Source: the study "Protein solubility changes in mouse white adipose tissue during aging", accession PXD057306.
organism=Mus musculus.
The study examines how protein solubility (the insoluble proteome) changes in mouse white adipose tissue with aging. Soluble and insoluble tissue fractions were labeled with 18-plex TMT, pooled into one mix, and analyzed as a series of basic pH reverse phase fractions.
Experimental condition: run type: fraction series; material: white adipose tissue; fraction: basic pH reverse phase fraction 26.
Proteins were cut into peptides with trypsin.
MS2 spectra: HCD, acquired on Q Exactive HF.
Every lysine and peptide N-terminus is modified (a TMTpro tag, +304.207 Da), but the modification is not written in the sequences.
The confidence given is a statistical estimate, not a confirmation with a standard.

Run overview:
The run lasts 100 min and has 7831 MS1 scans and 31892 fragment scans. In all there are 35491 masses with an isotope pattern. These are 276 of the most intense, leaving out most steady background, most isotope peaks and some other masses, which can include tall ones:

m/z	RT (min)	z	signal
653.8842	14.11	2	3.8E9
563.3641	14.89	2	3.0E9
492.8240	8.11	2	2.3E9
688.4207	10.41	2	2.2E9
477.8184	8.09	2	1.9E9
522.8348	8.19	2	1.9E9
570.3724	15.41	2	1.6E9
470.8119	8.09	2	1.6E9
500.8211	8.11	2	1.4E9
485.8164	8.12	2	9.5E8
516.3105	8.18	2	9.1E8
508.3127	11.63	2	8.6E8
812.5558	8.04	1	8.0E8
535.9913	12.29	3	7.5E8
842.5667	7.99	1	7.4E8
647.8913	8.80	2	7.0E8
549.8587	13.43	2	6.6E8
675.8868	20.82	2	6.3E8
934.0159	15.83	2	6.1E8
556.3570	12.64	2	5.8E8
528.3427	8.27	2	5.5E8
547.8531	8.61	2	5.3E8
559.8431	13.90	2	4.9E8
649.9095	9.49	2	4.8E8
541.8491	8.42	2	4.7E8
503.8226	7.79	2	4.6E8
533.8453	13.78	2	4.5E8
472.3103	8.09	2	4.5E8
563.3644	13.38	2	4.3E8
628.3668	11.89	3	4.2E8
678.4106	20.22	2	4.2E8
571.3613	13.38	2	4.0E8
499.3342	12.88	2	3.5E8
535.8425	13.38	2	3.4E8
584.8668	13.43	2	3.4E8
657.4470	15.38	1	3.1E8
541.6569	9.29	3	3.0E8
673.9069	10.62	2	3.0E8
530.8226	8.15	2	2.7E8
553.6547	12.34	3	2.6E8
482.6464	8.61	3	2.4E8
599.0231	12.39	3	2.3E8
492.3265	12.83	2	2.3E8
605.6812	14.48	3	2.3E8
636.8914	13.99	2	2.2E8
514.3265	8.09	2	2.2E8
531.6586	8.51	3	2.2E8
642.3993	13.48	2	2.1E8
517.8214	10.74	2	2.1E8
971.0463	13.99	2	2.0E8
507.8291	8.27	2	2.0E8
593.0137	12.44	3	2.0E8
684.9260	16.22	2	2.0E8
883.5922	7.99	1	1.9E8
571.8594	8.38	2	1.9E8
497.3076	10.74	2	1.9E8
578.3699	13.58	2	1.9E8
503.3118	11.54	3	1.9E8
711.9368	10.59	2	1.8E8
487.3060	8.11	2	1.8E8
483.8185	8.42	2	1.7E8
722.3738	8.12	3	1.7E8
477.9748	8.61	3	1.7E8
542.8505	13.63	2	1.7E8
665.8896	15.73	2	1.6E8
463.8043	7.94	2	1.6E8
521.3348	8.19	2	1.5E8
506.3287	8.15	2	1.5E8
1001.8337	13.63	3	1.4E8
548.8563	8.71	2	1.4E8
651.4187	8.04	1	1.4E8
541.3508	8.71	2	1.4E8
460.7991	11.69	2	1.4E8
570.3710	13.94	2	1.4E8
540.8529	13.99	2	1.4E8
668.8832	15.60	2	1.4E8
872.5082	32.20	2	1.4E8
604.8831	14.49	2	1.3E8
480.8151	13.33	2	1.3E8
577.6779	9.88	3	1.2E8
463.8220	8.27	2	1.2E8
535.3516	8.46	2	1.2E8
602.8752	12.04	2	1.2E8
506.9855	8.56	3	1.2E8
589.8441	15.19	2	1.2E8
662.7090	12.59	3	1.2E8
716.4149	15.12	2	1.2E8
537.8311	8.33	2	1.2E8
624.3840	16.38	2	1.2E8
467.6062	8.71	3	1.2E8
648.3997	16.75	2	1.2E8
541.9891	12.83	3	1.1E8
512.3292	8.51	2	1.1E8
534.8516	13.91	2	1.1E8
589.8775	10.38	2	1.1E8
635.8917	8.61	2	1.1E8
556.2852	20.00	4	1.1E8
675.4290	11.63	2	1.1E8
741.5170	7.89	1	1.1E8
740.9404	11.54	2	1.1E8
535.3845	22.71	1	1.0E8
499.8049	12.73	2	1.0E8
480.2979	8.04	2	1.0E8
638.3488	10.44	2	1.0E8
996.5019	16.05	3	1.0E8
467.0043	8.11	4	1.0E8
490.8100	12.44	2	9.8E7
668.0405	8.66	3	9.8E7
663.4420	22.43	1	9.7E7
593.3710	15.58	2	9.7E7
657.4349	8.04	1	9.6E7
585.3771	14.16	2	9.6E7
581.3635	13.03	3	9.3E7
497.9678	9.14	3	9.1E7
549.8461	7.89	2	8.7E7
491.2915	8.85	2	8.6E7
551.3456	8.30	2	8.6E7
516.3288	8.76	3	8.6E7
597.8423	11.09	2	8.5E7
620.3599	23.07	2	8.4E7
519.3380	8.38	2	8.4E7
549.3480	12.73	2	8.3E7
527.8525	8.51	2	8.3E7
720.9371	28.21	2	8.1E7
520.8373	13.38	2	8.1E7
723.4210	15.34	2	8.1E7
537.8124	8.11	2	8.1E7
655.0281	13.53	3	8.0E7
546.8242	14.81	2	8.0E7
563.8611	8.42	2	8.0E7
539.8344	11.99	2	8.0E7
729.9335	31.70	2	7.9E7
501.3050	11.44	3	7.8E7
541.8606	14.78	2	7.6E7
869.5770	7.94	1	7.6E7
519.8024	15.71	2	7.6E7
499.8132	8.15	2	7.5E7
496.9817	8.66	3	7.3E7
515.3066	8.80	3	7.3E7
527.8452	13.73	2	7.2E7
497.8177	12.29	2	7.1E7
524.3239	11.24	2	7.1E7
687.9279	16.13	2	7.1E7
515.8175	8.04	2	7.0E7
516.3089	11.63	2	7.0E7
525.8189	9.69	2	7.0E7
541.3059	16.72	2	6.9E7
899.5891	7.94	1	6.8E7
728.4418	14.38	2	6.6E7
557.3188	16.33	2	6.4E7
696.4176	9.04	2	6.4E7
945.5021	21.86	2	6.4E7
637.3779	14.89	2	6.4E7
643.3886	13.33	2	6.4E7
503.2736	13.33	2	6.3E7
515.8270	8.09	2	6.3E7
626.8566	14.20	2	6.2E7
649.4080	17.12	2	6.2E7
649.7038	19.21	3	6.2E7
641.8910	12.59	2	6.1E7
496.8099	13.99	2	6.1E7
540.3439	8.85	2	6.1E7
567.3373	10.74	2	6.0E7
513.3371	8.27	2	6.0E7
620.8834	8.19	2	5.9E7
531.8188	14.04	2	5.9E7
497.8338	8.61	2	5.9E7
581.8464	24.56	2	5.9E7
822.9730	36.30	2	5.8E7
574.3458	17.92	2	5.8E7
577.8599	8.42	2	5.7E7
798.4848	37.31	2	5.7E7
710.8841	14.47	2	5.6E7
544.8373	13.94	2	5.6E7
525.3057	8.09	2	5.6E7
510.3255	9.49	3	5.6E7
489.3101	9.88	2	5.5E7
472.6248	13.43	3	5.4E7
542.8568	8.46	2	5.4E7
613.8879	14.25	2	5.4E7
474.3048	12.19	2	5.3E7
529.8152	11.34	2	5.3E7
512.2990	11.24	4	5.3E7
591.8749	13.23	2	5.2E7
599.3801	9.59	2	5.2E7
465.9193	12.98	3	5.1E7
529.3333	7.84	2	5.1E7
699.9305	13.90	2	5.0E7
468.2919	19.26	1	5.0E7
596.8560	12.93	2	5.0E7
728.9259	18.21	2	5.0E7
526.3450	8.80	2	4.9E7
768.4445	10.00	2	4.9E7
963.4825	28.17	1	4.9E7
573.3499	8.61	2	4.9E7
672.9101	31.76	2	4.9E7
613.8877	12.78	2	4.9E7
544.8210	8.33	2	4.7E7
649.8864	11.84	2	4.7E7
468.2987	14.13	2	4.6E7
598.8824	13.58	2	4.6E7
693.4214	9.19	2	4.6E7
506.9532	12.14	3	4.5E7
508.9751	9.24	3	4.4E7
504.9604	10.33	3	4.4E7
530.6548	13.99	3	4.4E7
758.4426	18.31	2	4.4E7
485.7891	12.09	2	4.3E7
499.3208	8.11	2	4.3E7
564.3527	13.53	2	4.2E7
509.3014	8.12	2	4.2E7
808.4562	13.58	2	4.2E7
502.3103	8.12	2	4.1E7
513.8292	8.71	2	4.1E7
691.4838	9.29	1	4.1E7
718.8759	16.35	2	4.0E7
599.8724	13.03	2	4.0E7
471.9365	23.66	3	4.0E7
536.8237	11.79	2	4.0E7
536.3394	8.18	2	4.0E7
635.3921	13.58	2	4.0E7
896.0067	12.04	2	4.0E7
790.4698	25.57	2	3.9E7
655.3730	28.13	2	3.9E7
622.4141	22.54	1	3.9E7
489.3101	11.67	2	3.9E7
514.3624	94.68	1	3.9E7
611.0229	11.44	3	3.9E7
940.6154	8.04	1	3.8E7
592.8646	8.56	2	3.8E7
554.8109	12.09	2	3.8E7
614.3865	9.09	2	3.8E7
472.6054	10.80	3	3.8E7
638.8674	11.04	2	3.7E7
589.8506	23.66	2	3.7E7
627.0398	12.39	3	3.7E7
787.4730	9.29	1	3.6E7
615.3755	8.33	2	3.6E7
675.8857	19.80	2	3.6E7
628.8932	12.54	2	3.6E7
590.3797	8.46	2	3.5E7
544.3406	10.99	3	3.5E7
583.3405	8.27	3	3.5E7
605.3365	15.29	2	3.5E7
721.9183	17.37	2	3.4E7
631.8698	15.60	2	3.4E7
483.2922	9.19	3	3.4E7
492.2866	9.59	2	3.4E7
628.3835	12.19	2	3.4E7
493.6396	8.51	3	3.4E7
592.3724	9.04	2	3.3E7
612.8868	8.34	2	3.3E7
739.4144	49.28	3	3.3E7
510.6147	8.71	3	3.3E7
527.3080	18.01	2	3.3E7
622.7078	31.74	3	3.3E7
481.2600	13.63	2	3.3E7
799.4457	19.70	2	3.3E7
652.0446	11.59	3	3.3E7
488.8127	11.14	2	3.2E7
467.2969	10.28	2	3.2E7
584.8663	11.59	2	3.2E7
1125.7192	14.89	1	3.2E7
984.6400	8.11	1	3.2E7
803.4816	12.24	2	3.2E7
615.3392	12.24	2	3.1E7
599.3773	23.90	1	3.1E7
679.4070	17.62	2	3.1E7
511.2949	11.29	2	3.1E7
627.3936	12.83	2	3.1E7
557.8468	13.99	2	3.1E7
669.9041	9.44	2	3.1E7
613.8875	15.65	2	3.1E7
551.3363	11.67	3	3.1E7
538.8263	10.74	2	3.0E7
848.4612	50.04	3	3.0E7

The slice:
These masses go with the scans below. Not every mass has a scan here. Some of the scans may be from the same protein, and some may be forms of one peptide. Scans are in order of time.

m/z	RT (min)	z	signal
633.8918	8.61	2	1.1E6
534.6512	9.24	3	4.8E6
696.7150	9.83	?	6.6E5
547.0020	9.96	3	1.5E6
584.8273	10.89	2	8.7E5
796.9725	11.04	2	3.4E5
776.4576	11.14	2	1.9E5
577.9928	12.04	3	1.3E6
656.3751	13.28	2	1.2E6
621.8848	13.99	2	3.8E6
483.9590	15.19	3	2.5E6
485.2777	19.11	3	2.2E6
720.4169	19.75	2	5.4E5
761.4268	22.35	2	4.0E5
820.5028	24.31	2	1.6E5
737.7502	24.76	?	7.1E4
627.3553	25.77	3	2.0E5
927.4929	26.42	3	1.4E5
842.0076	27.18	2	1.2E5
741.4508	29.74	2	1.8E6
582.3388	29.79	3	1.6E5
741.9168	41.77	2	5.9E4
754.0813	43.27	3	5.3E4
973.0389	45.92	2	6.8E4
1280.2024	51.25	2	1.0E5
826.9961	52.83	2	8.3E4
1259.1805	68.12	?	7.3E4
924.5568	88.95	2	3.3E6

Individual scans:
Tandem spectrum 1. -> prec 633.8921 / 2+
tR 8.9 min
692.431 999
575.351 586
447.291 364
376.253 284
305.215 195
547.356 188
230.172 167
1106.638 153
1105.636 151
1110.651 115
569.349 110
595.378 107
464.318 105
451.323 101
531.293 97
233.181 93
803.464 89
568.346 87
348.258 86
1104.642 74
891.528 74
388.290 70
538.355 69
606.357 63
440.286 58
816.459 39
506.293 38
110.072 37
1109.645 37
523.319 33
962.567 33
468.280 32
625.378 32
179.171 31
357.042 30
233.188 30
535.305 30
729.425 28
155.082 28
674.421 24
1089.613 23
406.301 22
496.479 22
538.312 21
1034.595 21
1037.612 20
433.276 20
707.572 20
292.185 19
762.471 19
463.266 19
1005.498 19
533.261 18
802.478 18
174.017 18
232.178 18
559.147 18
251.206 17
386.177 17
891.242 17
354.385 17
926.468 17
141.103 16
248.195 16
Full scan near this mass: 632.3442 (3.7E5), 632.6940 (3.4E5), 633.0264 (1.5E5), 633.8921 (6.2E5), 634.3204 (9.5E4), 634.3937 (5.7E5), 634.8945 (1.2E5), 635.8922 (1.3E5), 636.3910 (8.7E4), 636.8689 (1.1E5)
Best hit: AAQPGSK, probability 99%
Source protein: CXXC-type zinc finger protein 1 (Cxxc1, Q9CWW7)
Peak identities:
692.431	y4
575.351	b3
447.291	b2
376.253	b1
305.215	tag ion
547.356	a3
595.378	y3
451.323	y1
803.464	y5-NH3
348.258	a1
891.528	y6
538.355	y2
816.459	b6
625.378	p-NH3²⁺
729.425	b5
155.082	internal-PG
674.421	y4-H2O
802.478	y5-H2O

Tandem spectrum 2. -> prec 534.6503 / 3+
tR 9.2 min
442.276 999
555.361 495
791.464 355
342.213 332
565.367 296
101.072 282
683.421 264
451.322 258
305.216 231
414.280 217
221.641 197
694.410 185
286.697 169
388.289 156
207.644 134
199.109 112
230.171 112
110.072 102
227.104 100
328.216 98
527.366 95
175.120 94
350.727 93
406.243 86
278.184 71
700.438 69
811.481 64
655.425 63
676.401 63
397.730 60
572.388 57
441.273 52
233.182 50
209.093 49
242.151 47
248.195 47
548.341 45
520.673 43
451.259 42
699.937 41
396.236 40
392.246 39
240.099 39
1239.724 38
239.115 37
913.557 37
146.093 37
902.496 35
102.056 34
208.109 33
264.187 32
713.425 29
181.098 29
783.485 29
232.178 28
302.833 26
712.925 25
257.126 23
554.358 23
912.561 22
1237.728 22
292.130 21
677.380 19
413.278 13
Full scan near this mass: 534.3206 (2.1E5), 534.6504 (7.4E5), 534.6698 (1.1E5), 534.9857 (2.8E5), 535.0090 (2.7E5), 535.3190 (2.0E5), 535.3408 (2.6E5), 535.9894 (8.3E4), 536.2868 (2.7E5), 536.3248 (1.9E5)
Best hit: HLQQPENK, probability 99%
Source protein: Gasdermin-D (Gsdmd, Q9D8T2)
Peak identities:
442.276	b1
555.361	b2
791.464	y4
342.213	b3²⁺
565.367	y2
101.072	Imm-Q
683.421	b3
451.322	y1
305.216	tag ion
414.280	a1
221.641	b1²⁺
694.410	y3
199.109	internal-PE-CO
110.072	Imm-H
227.104	internal-PE
527.366	a2
406.243	b4²⁺
278.184	b2²⁺
811.481	b4
655.425	a3
676.401	y3-H2O
397.730	b4-NH3²⁺
209.093	internal-PE-H2O
242.151	internal-LQ
548.341	y2-NH3
451.259	y5-H2O²⁺
396.236	y4²⁺
902.496	y5-NH3
102.056	Imm-E
783.485	a4
257.126	internal-QQ
677.380	y3-NH3

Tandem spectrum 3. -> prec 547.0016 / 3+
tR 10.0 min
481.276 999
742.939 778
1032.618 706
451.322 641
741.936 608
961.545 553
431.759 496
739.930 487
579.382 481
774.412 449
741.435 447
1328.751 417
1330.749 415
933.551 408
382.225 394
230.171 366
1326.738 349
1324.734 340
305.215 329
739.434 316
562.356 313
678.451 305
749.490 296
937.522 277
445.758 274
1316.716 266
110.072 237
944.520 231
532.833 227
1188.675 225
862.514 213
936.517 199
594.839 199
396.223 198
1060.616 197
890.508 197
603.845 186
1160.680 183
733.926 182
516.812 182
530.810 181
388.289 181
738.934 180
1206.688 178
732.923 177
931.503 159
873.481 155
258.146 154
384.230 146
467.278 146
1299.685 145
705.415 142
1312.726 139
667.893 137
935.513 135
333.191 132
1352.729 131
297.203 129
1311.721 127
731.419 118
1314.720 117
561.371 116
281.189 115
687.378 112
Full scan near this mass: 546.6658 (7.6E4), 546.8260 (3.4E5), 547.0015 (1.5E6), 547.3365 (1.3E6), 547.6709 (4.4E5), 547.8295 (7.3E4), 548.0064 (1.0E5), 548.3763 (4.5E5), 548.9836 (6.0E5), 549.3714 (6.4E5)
Best hit: RENSVAVQK, probability 99%
Source protein: Guanylate-binding protein 9 (Gbp9, Q8BTS3) (or a close relative)
Peak identities:
481.276	b6²⁺
1032.618	a7
451.322	y1
961.545	b6
579.382	y2
774.412	b4-NH3
933.551	a6
305.215	tag ion
678.451	y3
749.490	y4
445.758	b5²⁺
944.520	b6-NH3
1188.675	b8
862.514	a5
594.839	b8²⁺
396.223	b4²⁺
1060.616	b7
890.508	b5
1160.680	a8
516.812	y7-NH3²⁺
530.810	b7²⁺
873.481	b5-NH3
258.146	internal-SVA
561.371	y2-H2O
687.378	b3-NH3

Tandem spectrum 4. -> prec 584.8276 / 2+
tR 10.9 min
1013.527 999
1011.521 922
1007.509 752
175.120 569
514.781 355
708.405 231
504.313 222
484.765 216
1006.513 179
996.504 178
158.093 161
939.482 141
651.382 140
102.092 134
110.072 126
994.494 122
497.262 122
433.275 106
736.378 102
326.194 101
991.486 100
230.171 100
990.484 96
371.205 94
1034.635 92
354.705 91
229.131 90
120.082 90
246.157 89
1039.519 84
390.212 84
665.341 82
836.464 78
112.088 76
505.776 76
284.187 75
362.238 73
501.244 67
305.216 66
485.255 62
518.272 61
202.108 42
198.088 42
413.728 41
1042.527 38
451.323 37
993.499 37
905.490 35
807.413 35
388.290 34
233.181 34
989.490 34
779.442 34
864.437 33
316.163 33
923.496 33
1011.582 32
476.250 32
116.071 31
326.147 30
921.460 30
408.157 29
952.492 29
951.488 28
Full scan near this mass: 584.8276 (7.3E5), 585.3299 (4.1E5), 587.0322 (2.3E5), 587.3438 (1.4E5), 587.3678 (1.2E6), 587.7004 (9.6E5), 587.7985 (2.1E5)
Best hit: GAAFGAGSAR, probability 99%
Source protein: WAS/WASL-interacting protein family member 1 (Wipf1, Q8K1I7)
Peak identities:
175.120	y1
708.405	b5
504.313	b3
158.093	y1-NH3
651.382	b4
433.275	b2
736.378	y8
229.131	y2-NH3
120.082	Imm-F
246.157	y2
390.212	y4
665.341	y7
836.464	b7
112.088	Imm-R-NH3
362.238	b1
501.244	y6-NH3
305.216	tag ion
518.272	y6
905.490	b8-H2O
807.413	y9
779.442	b6
316.163	y3-NH3
923.496	b8

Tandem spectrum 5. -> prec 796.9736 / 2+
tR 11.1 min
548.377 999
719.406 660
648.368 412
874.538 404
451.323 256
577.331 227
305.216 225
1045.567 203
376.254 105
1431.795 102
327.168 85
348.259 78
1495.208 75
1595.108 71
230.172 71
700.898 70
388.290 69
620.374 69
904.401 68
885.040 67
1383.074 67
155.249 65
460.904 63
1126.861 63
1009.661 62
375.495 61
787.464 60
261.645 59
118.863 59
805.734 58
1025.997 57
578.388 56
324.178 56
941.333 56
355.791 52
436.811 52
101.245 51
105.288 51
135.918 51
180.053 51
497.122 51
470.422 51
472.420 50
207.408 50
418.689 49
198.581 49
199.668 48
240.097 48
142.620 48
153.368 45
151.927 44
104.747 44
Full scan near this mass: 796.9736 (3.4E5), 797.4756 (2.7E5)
Best hit: AGGSAAPTQPK, probability 99%
Source protein: H1.10 linker histone (H1f10, A0A991ENW0)
Peak identities:
548.377	y2
719.406	b6
648.368	b5
874.538	y5
451.323	y1
577.331	b4
305.216	tag ion
1045.567	b9
376.254	b1
327.168	internal-PTQ
348.259	a1
620.374	a5

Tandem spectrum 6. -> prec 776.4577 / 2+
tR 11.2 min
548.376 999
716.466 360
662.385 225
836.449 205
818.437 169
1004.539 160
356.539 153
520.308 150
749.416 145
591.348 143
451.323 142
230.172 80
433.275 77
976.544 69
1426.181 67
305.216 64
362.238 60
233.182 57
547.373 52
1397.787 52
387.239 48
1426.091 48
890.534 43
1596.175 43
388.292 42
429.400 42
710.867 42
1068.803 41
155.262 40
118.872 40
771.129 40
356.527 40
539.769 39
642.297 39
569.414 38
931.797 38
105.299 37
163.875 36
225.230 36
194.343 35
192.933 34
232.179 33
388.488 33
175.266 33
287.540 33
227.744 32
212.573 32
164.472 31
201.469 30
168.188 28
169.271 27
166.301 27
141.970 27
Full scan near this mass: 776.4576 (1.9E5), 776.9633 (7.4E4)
Best hit: GASAASSPAPK, probability 99%
Source protein: H1.10 linker histone (H1f10, A0A991ENW0)
Peak identities:
548.376	y2
716.466	y4
662.385	b5
836.449	b7
818.437	b7-H2O
1004.539	b9
520.308	b3
749.416	b6
591.348	b4
451.323	y1
433.275	b2
976.544	a9
305.216	tag ion
362.238	b1
890.534	y6

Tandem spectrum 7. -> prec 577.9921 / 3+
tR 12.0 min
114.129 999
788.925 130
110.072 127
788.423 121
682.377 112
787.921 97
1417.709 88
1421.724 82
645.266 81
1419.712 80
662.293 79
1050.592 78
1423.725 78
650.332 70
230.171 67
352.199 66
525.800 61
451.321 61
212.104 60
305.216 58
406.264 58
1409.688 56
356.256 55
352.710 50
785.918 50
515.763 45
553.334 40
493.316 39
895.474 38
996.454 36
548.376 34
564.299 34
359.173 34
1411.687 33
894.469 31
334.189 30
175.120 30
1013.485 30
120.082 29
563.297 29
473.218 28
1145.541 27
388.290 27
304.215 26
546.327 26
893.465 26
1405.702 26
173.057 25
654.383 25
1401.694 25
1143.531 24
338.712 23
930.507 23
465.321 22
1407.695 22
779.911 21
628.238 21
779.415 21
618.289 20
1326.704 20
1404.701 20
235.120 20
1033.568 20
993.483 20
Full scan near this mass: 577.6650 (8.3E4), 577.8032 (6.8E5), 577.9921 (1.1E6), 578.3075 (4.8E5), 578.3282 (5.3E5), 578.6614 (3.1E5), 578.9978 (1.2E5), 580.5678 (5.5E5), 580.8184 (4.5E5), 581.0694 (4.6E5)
Best hit: TFEPSSGDRK, probability 90%
Source protein: Gasdermin-D (Gsdmd, Q9D8T2)
Peak identities:
682.377	b3
1050.592	y7
525.800	y7²⁺
451.321	y1
305.216	tag ion
406.264	b1
553.334	b2
120.082	Imm-F
304.215	y2²⁺
654.383	a3
1326.704	y9
1033.568	y7-NH3

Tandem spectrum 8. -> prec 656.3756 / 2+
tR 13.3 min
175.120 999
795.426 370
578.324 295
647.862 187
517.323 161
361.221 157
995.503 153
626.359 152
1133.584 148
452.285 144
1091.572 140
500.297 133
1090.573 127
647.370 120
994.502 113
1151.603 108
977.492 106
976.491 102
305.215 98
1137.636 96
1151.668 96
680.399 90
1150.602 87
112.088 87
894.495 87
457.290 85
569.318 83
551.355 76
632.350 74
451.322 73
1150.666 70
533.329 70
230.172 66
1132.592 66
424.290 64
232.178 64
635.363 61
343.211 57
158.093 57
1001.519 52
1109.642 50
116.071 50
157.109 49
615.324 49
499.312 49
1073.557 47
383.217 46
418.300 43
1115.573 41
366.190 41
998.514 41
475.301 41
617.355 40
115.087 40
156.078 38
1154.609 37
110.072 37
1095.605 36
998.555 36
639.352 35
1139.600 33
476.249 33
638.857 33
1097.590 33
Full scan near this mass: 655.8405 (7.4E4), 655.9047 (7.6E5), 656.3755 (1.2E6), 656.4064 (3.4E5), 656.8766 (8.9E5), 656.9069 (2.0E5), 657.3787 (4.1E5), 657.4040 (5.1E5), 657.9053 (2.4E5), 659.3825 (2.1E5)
Best hit: FVEDVSRR, probability 99%
Source protein: Collagen alpha-2(VI) chain (Col6a2, Q02788)
Peak identities:
175.120	y1
795.426	b4
647.862	p-NH3²⁺
517.323	y4
452.285	b1
500.297	y4-NH3
647.370	p-H2O²⁺
305.215	tag ion
1137.636	b7
680.399	b3
112.088	Imm-R-NH3
894.495	b5
569.318	b7²⁺
551.355	b2
632.350	y5
424.290	a1
343.211	internal-VSR
158.093	y1-NH3
157.109	y1-H2O
615.324	y5-NH3
499.312	y4-H2O

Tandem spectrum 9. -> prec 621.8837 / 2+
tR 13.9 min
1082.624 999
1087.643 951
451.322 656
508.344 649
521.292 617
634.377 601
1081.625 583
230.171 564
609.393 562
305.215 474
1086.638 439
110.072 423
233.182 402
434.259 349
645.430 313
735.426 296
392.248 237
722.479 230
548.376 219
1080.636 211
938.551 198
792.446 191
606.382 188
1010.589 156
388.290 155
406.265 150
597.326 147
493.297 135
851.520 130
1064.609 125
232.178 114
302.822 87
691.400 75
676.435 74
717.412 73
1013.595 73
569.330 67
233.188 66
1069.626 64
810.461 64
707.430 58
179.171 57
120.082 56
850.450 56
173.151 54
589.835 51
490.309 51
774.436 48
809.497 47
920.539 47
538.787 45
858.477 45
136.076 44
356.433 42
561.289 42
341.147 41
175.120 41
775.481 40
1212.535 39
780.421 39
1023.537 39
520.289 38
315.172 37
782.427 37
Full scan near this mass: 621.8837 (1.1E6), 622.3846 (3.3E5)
Best hit: SELLAHLR, probability 85%
Source protein: Collagen alpha-3(VI) chain (Col6a3, E9PWQ3)
Peak identities:
521.292	b2
634.377	b3
609.393	y5
305.215	tag ion
110.072	Imm-H
392.248	b1
722.479	y6
606.382	a3
493.297	a2
851.520	y7
175.120	y1

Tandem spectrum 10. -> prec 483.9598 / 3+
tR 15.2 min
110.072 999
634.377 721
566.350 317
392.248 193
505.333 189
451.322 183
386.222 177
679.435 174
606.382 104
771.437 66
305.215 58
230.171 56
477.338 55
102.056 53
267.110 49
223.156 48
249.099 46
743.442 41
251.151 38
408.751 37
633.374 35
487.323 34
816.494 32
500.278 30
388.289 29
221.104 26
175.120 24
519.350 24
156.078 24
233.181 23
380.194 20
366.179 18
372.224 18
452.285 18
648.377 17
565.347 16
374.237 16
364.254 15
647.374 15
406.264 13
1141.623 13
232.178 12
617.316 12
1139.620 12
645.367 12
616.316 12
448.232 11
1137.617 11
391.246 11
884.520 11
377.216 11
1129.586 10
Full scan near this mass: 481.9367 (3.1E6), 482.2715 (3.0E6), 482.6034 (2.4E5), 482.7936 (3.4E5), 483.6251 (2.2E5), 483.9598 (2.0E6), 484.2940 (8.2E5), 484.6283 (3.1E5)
Best hit: SIEHLDK, probability 99%
Source protein: Protein MEMO1 (Memo1, Q91VH6)
Peak identities:
110.072	Imm-H
634.377	b3
566.350	y2
392.248	b1
505.333	b2
451.322	y1
386.222	b4²⁺
679.435	y3
606.382	a3
771.437	b4
305.215	tag ion
477.338	a2
102.056	Imm-E
267.110	internal-EH
223.156	internal-HL-CO
249.099	internal-EH-H2O
743.442	a4
251.151	internal-HL
408.751	y4²⁺
487.323	b2-H2O
816.494	y4
500.278	b6²⁺
380.194	internal-IEH
366.179	internal-HLD
364.254	a1
884.520	b5
377.216	b4-H2O²⁺

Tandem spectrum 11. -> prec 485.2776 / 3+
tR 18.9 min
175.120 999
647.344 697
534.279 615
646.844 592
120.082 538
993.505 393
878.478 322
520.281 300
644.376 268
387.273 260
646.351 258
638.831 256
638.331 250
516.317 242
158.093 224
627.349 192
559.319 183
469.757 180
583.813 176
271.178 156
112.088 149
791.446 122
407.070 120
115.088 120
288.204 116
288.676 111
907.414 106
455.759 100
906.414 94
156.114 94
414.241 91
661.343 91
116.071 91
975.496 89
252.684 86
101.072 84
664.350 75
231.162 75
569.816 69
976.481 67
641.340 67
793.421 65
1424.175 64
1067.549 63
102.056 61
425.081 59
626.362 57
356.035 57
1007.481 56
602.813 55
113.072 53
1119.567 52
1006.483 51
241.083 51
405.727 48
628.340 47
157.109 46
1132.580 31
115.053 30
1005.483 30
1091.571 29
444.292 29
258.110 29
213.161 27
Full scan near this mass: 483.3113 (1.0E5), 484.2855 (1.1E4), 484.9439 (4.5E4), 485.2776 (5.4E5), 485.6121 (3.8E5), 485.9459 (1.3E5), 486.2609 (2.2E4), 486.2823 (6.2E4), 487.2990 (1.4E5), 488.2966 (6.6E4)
Best hit: RDSFQEVLR, probability 99%
Source protein: Collagen alpha-3(VI) chain (Col6a3, E9PWQ3)
Peak identities:
175.120	y1
534.279	b6²⁺
120.082	Imm-F
993.505	y8
878.478	y7
644.376	y5
387.273	y3
646.351	b3-NH3
516.317	y4
158.093	y1-NH3
627.349	y5-NH3
559.319	b2-NH3
469.757	b5²⁺
583.813	b7²⁺
271.178	y2-NH3
112.088	Imm-R-NH3
791.446	y6
288.204	y2
288.676	b2²⁺
975.496	y8-H2O
101.072	Imm-Q
231.162	b1²⁺
976.481	y8-NH3
793.421	b4-NH3
1067.549	b6
102.056	Imm-E
626.362	y5-H2O
405.727	b4²⁺
157.109	y1-H2O
258.110	internal-QE
213.161	internal-VL

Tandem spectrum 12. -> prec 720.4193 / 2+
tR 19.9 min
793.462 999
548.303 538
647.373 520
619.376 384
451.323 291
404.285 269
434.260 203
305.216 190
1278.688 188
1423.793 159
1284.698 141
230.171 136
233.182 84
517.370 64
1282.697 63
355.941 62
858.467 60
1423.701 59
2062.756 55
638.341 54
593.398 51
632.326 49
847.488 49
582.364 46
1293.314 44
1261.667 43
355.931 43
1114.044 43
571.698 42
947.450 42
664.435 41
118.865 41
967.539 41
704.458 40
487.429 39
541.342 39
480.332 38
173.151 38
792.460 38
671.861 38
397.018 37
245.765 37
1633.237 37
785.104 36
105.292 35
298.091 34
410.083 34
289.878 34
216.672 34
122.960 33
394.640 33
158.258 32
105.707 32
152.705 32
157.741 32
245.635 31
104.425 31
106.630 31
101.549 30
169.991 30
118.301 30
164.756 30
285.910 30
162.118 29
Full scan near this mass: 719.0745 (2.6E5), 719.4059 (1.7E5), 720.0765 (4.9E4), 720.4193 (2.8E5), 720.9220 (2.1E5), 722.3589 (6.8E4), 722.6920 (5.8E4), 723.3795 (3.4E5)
Best hit: ENVPNMK, probability 90%
Source protein: Transforming growth factor beta receptor type 3 (Tgfbr3, O88393)
Peak identities:
793.462	y4
548.303	b2
647.373	b3
619.376	a3
451.323	y1
434.260	b1
305.216	tag ion
858.467	b5
582.364	y2

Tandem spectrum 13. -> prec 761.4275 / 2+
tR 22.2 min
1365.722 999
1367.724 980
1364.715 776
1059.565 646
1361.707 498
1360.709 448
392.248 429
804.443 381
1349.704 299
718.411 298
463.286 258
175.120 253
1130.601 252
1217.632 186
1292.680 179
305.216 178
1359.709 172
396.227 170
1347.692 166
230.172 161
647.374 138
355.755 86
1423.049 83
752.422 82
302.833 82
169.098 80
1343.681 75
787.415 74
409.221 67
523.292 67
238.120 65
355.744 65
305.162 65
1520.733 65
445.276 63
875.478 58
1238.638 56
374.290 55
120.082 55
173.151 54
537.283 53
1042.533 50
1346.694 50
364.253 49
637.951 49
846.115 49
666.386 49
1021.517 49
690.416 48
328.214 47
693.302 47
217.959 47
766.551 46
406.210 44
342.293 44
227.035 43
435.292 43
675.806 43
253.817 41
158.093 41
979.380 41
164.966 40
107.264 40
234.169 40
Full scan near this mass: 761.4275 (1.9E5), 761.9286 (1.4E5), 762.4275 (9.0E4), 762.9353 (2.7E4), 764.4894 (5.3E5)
Best hit: SAPSAPAVQSFR, probability 99%
Source protein: Ubiquitin-like modifier-activating enzyme 7 (Uba7, Q9DBK7)
Peak identities:
1059.565	y10
392.248	b1
804.443	y7
718.411	b5
463.286	b2
175.120	y1
1130.601	y11
305.216	tag ion
396.227	internal-PAVQ
647.374	b4
752.422	p-H2O²⁺
787.415	y7-NH3
409.221	y3
523.292	internal-PSAPAV
305.162	y2-NH3
445.276	b2-H2O
875.478	y8
120.082	Imm-F
537.283	y4
1042.533	y10-NH3
364.253	a1
690.416	a5
435.292	a2
158.093	y1-NH3

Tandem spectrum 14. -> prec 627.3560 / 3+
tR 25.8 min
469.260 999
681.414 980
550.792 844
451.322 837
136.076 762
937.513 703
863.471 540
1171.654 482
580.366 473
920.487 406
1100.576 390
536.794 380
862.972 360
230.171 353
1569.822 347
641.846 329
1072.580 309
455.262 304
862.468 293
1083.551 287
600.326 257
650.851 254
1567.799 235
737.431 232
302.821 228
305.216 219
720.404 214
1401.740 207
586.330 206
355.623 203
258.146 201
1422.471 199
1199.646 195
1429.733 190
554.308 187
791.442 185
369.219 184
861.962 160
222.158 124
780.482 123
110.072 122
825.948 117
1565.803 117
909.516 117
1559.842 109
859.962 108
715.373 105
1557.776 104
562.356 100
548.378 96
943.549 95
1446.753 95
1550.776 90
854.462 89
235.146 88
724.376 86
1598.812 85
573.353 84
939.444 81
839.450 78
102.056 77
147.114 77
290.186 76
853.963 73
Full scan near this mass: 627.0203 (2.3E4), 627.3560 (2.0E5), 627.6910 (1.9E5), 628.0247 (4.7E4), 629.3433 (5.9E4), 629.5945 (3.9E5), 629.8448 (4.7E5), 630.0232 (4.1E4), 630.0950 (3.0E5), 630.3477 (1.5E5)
Best hit: RFEAEYVTEK, probability 99%
Source protein: Motile sperm domain-containing protein 2 (Mospd2, Q9CWP6)
Peak identities:
469.260	b5²⁺
681.414	y3
550.792	b6²⁺
451.322	y1
136.076	Imm-Y
937.513	b5
1171.654	a7
580.366	y2
920.487	b5-NH3
1100.576	b6
536.794	y6²⁺
641.846	b8-H2O²⁺
1072.580	a6
1083.551	b6-NH3
600.326	b7²⁺
650.851	b8²⁺
737.431	b3
305.216	tag ion
720.404	b3-NH3
1401.740	y9-H2O
1199.646	b7
1429.733	b9
791.442	b4-NH3
369.219	b3²⁺
780.482	y4
909.516	a5
715.373	b9²⁺
562.356	y2-H2O
943.549	y5
102.056	Imm-E

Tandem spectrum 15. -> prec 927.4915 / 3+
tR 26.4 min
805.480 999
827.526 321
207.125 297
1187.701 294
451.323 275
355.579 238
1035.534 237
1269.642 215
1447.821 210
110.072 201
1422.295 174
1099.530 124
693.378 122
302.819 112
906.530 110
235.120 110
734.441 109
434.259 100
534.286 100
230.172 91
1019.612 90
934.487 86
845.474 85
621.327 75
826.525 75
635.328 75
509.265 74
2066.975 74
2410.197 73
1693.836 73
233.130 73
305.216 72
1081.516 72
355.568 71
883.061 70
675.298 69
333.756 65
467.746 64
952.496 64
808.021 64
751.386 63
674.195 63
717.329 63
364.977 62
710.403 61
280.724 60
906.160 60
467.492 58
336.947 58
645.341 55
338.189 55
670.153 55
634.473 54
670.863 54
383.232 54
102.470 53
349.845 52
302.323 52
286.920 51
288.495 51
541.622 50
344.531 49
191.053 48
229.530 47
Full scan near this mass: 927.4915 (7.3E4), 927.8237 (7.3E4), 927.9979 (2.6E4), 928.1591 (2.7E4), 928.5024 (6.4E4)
Best hit: ESTATGTM(+15.99)PHPYPALTPEQK, probability 99%
Source protein: Fructose-bisphosphate aldolase (Aldoa, A6ZI44)
Peak identities:
805.480	y4
207.125	internal-PH-CO
1187.701	y8
451.323	y1
1035.534	y16-H2O²⁺
1269.642	b10-CH4SO
1447.821	y10
110.072	Imm-H
1099.530	b8
693.378	b4
906.530	y5
235.120	internal-PH
434.259	b1
1019.612	y6
934.487	b7-H2O
305.216	tag ion
1081.516	b8-H2O
952.496	b7
906.160	p-CH4SO³⁺
383.232	internal-PALT

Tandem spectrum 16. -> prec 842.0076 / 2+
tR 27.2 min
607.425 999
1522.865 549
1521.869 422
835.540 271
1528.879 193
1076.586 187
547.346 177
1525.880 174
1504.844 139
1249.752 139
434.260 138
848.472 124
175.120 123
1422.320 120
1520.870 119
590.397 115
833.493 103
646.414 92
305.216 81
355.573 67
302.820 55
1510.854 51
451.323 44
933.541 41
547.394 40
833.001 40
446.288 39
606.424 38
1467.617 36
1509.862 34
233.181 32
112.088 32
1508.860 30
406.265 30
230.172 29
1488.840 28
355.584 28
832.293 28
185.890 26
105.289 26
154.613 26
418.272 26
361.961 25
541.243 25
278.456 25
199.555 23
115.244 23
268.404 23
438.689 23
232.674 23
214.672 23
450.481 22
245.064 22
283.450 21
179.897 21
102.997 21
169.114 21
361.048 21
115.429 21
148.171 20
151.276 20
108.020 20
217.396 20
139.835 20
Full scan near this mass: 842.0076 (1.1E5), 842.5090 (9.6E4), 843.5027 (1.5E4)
Best hit: ELVSDLDKR, probability 95%
Source protein: Serine protease inhibitor A3N (Serpina3n, Q91WP6)
Peak identities:
607.425	y2
835.540	y4
1076.586	b7
547.346	b2
1249.752	y8
434.260	b1
848.472	b5
175.120	y1
590.397	y2-NH3
833.493	p-NH3²⁺
646.414	b3
305.216	tag ion
933.541	y5-NH3
833.001	p-H2O²⁺
112.088	Imm-R-NH3
406.265	a1
418.272	y4²⁺

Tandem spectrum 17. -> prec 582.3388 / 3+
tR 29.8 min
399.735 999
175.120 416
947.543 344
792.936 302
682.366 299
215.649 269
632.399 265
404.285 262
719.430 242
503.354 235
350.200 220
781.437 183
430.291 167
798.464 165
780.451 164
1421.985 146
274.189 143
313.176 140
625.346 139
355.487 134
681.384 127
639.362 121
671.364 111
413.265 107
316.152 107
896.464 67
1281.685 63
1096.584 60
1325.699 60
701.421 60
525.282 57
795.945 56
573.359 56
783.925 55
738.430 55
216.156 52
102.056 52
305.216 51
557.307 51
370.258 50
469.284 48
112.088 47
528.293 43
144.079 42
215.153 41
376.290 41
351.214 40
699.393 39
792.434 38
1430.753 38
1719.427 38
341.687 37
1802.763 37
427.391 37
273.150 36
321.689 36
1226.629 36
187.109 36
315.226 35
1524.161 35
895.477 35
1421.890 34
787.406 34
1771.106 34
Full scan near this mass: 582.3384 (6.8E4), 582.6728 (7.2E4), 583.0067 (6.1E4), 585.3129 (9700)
Best hit: VVESLDVGPDRVR, probability 99%
Source protein: Collagen alpha-3(VI) chain (Col6a3, E9PWQ3)
Peak identities:
399.735	y7²⁺
175.120	y1
947.543	b6
682.366	y6-NH3
215.649	y3²⁺
632.399	b3
404.285	b1
719.430	b4
503.354	b2
350.200	y6²⁺
781.437	y7-NH3
430.291	y3
798.464	y7
780.451	y7-H2O
274.189	y2
313.176	y5-NH3²⁺
625.346	y5-NH3
681.384	y6-H2O
671.364	y12²⁺
413.265	y3-NH3
316.152	internal-VES
896.464	y8-NH3
1096.584	y10-NH3
701.421	b4-H2O
102.056	Imm-E
305.216	tag ion
557.307	y10²⁺
112.088	Imm-R-NH3
528.293	y4-NH3
376.290	a1
699.393	y6
341.687	y6-NH3²⁺
321.689	y5²⁺
895.477	y8-H2O

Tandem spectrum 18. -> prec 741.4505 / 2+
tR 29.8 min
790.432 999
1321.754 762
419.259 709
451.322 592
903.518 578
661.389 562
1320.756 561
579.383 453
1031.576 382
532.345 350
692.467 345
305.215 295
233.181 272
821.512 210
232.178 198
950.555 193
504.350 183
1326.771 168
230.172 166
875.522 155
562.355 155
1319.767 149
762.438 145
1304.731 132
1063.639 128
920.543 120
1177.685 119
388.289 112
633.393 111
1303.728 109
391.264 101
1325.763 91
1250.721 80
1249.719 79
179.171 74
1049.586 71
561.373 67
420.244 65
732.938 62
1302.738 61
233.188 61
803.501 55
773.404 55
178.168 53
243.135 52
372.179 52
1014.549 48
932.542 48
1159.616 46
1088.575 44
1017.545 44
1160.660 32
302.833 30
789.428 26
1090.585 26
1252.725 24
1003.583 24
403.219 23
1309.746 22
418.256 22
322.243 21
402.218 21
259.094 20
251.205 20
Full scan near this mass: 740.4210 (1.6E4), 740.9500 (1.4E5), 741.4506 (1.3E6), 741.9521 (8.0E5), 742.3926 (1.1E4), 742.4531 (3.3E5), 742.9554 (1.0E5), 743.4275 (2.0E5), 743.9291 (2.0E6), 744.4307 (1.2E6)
Best hit: NLEELQK, probability 90%
Source protein: Laminin subunit alpha-2 (Lama2, Q60675) (or a close relative)
Peak identities:
790.432	b4
419.259	b1
451.322	y1
903.518	b5
661.389	b3
579.383	y2
1031.576	b6
532.345	b2
692.467	y3
305.215	tag ion
821.512	y4
950.555	y5
504.350	a2
875.522	a5
562.355	y2-NH3
762.438	a4
1063.639	y6
633.393	a3
391.264	a1
561.373	y2-H2O
732.938	p-NH3²⁺
803.501	y4-H2O
773.404	b4-NH3
243.135	internal-LE
372.179	internal-LEE
1014.549	b6-NH3
932.542	y5-H2O
1003.583	a6
259.094	internal-EE

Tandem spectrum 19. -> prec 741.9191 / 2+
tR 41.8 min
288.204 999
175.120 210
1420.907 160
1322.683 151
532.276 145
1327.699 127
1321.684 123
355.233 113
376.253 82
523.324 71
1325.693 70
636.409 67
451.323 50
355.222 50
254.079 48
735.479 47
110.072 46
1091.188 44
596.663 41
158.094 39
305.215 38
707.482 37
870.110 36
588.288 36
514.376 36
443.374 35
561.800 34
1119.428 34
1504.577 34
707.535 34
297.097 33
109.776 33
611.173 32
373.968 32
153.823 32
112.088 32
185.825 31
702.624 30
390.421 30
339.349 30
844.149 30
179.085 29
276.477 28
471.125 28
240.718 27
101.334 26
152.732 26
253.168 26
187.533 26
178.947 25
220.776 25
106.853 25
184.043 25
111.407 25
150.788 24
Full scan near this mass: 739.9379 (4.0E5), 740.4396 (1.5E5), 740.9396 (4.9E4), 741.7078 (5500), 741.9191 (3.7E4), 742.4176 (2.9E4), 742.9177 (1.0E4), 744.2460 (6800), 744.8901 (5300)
Best hit: AFIVTDEDIR, probability 75%
Source protein: Methyl-CpG-binding domain protein 2 (Mbd2, Q9Z2E1), if the peptide is right
Peak identities:
288.204	y2
175.120	y1
532.276	y4
376.253	b1
523.324	b2
636.409	b3
735.479	b4
158.094	y1-NH3
305.215	tag ion
707.482	a4
112.088	Imm-R-NH3

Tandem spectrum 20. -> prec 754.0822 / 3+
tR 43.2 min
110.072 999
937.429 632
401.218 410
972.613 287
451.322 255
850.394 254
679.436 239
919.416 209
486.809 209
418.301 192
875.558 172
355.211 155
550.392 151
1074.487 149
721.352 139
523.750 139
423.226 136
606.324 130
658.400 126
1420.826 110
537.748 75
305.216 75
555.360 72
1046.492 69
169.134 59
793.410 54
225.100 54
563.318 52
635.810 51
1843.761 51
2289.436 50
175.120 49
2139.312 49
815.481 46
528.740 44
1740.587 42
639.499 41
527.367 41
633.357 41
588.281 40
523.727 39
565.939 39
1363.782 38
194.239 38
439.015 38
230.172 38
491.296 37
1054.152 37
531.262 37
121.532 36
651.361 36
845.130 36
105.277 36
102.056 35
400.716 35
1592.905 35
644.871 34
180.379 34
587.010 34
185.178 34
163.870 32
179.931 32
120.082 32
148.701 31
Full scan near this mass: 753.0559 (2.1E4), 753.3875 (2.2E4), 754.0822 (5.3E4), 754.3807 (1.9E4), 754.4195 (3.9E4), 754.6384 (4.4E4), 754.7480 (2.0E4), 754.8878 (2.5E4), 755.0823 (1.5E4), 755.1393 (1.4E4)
Best hit: WDDESHITPPVEVK, probability 99%
Source protein: Zinc finger protein 638 (Znf638, Q61464)
Peak identities:
110.072	Imm-H
937.429	b5
972.613	y6
451.322	y1
850.394	b4
679.436	y3
919.416	b5-H2O
486.809	y6²⁺
875.558	y5
550.392	y2
1074.487	b6
721.352	b3
423.226	internal-PPVE
606.324	b2
537.748	b6²⁺
305.216	tag ion
1046.492	a6
225.100	internal-SH
635.810	b8-H2O²⁺
528.740	b6-H2O²⁺
491.296	b1
102.056	Imm-E

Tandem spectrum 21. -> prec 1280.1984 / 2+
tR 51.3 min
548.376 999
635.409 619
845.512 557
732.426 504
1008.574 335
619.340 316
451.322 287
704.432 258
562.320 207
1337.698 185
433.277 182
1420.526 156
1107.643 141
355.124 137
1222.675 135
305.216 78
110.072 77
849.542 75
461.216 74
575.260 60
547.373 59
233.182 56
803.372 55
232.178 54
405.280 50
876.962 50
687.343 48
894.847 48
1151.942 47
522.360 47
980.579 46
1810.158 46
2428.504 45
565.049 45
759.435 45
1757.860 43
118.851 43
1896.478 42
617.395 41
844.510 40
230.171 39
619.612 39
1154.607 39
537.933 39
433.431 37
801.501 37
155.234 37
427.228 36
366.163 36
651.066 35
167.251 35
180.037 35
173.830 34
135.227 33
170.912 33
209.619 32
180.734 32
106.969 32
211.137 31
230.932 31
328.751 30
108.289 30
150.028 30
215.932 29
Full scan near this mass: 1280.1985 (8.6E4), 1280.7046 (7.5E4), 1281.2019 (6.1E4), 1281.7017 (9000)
Best hit: QEGILYVDDASSQTISPK, probability 99%
Source protein: Laminin subunit alpha-2 (Lama2, Q60675)
Peak identities:
548.376	y2
635.409	y3
845.512	b5
732.426	b4
1008.574	b6
619.340	b3
451.322	y1
704.432	a4
562.320	b2
1337.698	b9
433.277	b1
1107.643	b7
1222.675	b8
305.216	tag ion
849.542	y5
405.280	a1
980.579	a6
617.395	y3-H2O

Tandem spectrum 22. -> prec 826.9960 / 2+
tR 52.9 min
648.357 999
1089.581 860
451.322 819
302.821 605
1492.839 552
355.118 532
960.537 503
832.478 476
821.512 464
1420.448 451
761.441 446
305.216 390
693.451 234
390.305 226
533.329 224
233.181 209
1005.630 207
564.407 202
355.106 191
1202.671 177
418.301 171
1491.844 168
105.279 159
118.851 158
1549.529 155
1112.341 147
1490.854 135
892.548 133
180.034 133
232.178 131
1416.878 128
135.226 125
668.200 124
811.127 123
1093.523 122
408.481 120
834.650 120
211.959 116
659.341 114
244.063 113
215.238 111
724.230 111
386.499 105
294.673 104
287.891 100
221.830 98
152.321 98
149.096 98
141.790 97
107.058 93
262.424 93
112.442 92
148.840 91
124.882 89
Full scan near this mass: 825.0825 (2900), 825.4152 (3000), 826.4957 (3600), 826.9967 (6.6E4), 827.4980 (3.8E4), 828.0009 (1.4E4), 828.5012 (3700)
Best hit: IDDLAQEIK, probability 99%
Source protein: Laminin subunit alpha-2 (Lama2, Q60675)
Peak identities:
648.357	b3
1089.581	b7
451.322	y1
960.537	b6
832.478	b5
821.512	y4
761.441	b4
305.216	tag ion
693.451	y3
390.305	a1
533.329	b2
1005.630	y6
564.407	y2
1202.671	b8
418.301	b1
892.548	y5

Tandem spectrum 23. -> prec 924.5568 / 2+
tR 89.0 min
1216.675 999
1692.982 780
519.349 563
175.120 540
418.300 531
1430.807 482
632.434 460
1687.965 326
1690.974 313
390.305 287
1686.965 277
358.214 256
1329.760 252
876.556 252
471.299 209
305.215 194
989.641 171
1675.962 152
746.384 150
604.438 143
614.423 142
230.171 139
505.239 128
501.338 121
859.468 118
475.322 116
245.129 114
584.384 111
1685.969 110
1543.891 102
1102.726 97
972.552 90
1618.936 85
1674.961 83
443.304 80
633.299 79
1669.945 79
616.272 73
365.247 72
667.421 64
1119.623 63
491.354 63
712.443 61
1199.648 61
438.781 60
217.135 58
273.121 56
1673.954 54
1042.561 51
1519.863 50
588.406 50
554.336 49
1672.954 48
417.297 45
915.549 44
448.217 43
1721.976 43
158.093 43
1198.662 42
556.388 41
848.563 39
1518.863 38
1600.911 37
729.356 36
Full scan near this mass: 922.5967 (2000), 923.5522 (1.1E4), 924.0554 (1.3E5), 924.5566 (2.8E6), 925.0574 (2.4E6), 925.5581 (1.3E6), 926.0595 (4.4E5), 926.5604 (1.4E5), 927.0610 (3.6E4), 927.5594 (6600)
Best hit: LTLPFLLLQGSADR, probability 99%
Source protein: Monoglyceride lipase (Mgll, O35678)
Peak identities:
1216.675	y11
519.349	b2
175.120	y1
418.300	b1
1430.807	y13
632.434	b3
390.305	a1
358.214	internal-LPF
1329.760	y12
876.556	b5
471.299	internal-LPFL
305.215	tag ion
989.641	b6
746.384	y7
604.438	a3
614.423	b3-H2O
505.239	y5
501.338	b2-H2O
859.468	y8
245.129	internal-PF
584.384	internal-PFLLL
1102.726	b7
972.552	y9
633.299	y6
616.272	y6-NH3
1119.623	y10
491.354	a2
712.443	internal-PFLLLQ
1199.648	y11-NH3
217.135	internal-PF-CO
273.121	y2-NH3
915.549	p-H2O²⁺
448.217	y4
158.093	y1-NH3
1198.662	y11-H2O
848.563	a5
729.356	y7-NH3

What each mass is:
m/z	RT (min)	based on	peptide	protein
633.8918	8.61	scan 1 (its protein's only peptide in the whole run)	AAQPGSK	Cxxc1 (rests on one peptide)
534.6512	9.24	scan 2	HLQQPENK	Gsdmd
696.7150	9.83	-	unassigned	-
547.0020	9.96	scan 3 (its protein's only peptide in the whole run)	RENSVAVQK	Gbp9 (or a close relative) (rests on one peptide)
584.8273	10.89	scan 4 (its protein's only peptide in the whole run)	GAAFGAGSAR	Wipf1 (rests on one peptide)
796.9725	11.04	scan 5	AGGSAAPTQPK	H1f10
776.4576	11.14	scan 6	GASAASSPAPK	H1f10
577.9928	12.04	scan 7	TFEPSSGDRK	Gsdmd
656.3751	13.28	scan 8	FVEDVSRR	Col6a2
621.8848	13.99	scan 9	SELLAHLR	Col6a3
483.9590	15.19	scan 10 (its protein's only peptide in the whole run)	SIEHLDK	Memo1 (rests on one peptide)
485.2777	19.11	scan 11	RDSFQEVLR	Col6a3
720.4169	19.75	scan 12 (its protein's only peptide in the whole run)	ENVPNMK	Tgfbr3 (rests on one peptide)
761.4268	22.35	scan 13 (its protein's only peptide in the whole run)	SAPSAPAVQSFR	Uba7 (rests on one peptide)
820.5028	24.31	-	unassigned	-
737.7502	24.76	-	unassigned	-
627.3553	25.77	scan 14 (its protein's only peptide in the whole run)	RFEAEYVTEK	Mospd2 (rests on one peptide)
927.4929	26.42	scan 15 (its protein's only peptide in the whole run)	ESTATGTM(+15.99)PHPYPALTPEQK	Aldoa (rests on one peptide)
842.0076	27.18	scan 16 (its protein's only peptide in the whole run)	ELVSDLDKR	Serpina3n (rests on one peptide)
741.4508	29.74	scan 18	NLEELQK	Lama2 (or a close relative)
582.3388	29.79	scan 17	VVESLDVGPDRVR	Col6a3
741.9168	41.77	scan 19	AFIVTDEDIR (uncertain)	Mbd2, if the peptide is right
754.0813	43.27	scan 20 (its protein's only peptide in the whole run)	WDDESHITPPVEVK	Znf638 (rests on one peptide)
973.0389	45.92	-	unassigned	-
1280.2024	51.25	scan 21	QEGILYVDDASSQTISPK	Lama2
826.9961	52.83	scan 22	IDDLAQEIK	Lama2
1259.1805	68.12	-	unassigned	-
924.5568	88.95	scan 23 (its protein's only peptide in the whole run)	LTLPFLLLQGSADR	Mgll (rests on one peptide)

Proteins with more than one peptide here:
- Scans 2 and 7: 2 peptides of Gasdermin-D (Gsdmd, Q9D8T2). These scans cover residues 139-146 and 240-249 of its 487 residues.
- Scans 5 and 6: 2 peptides of H1.10 linker histone (H1f10, A0A991ENW0). These scans cover residues 75-85 and 179-189 of its 239 residues.
- Scans 9, 11 and 17: 3 peptides of Collagen alpha-3(VI) chain (Col6a3, E9PWQ3). These scans cover residues 699-706, 1051-1063 and 1649-1657 of its 3284 residues.
- Scans 18, 21 and 22: 3 peptides of Laminin subunit alpha-2 (Lama2, Q60675). These scans cover residues 1709-1715, 1870-1878 and 2853-2870 of its 3118 residues. 1 of the peptides could also come from a close relative.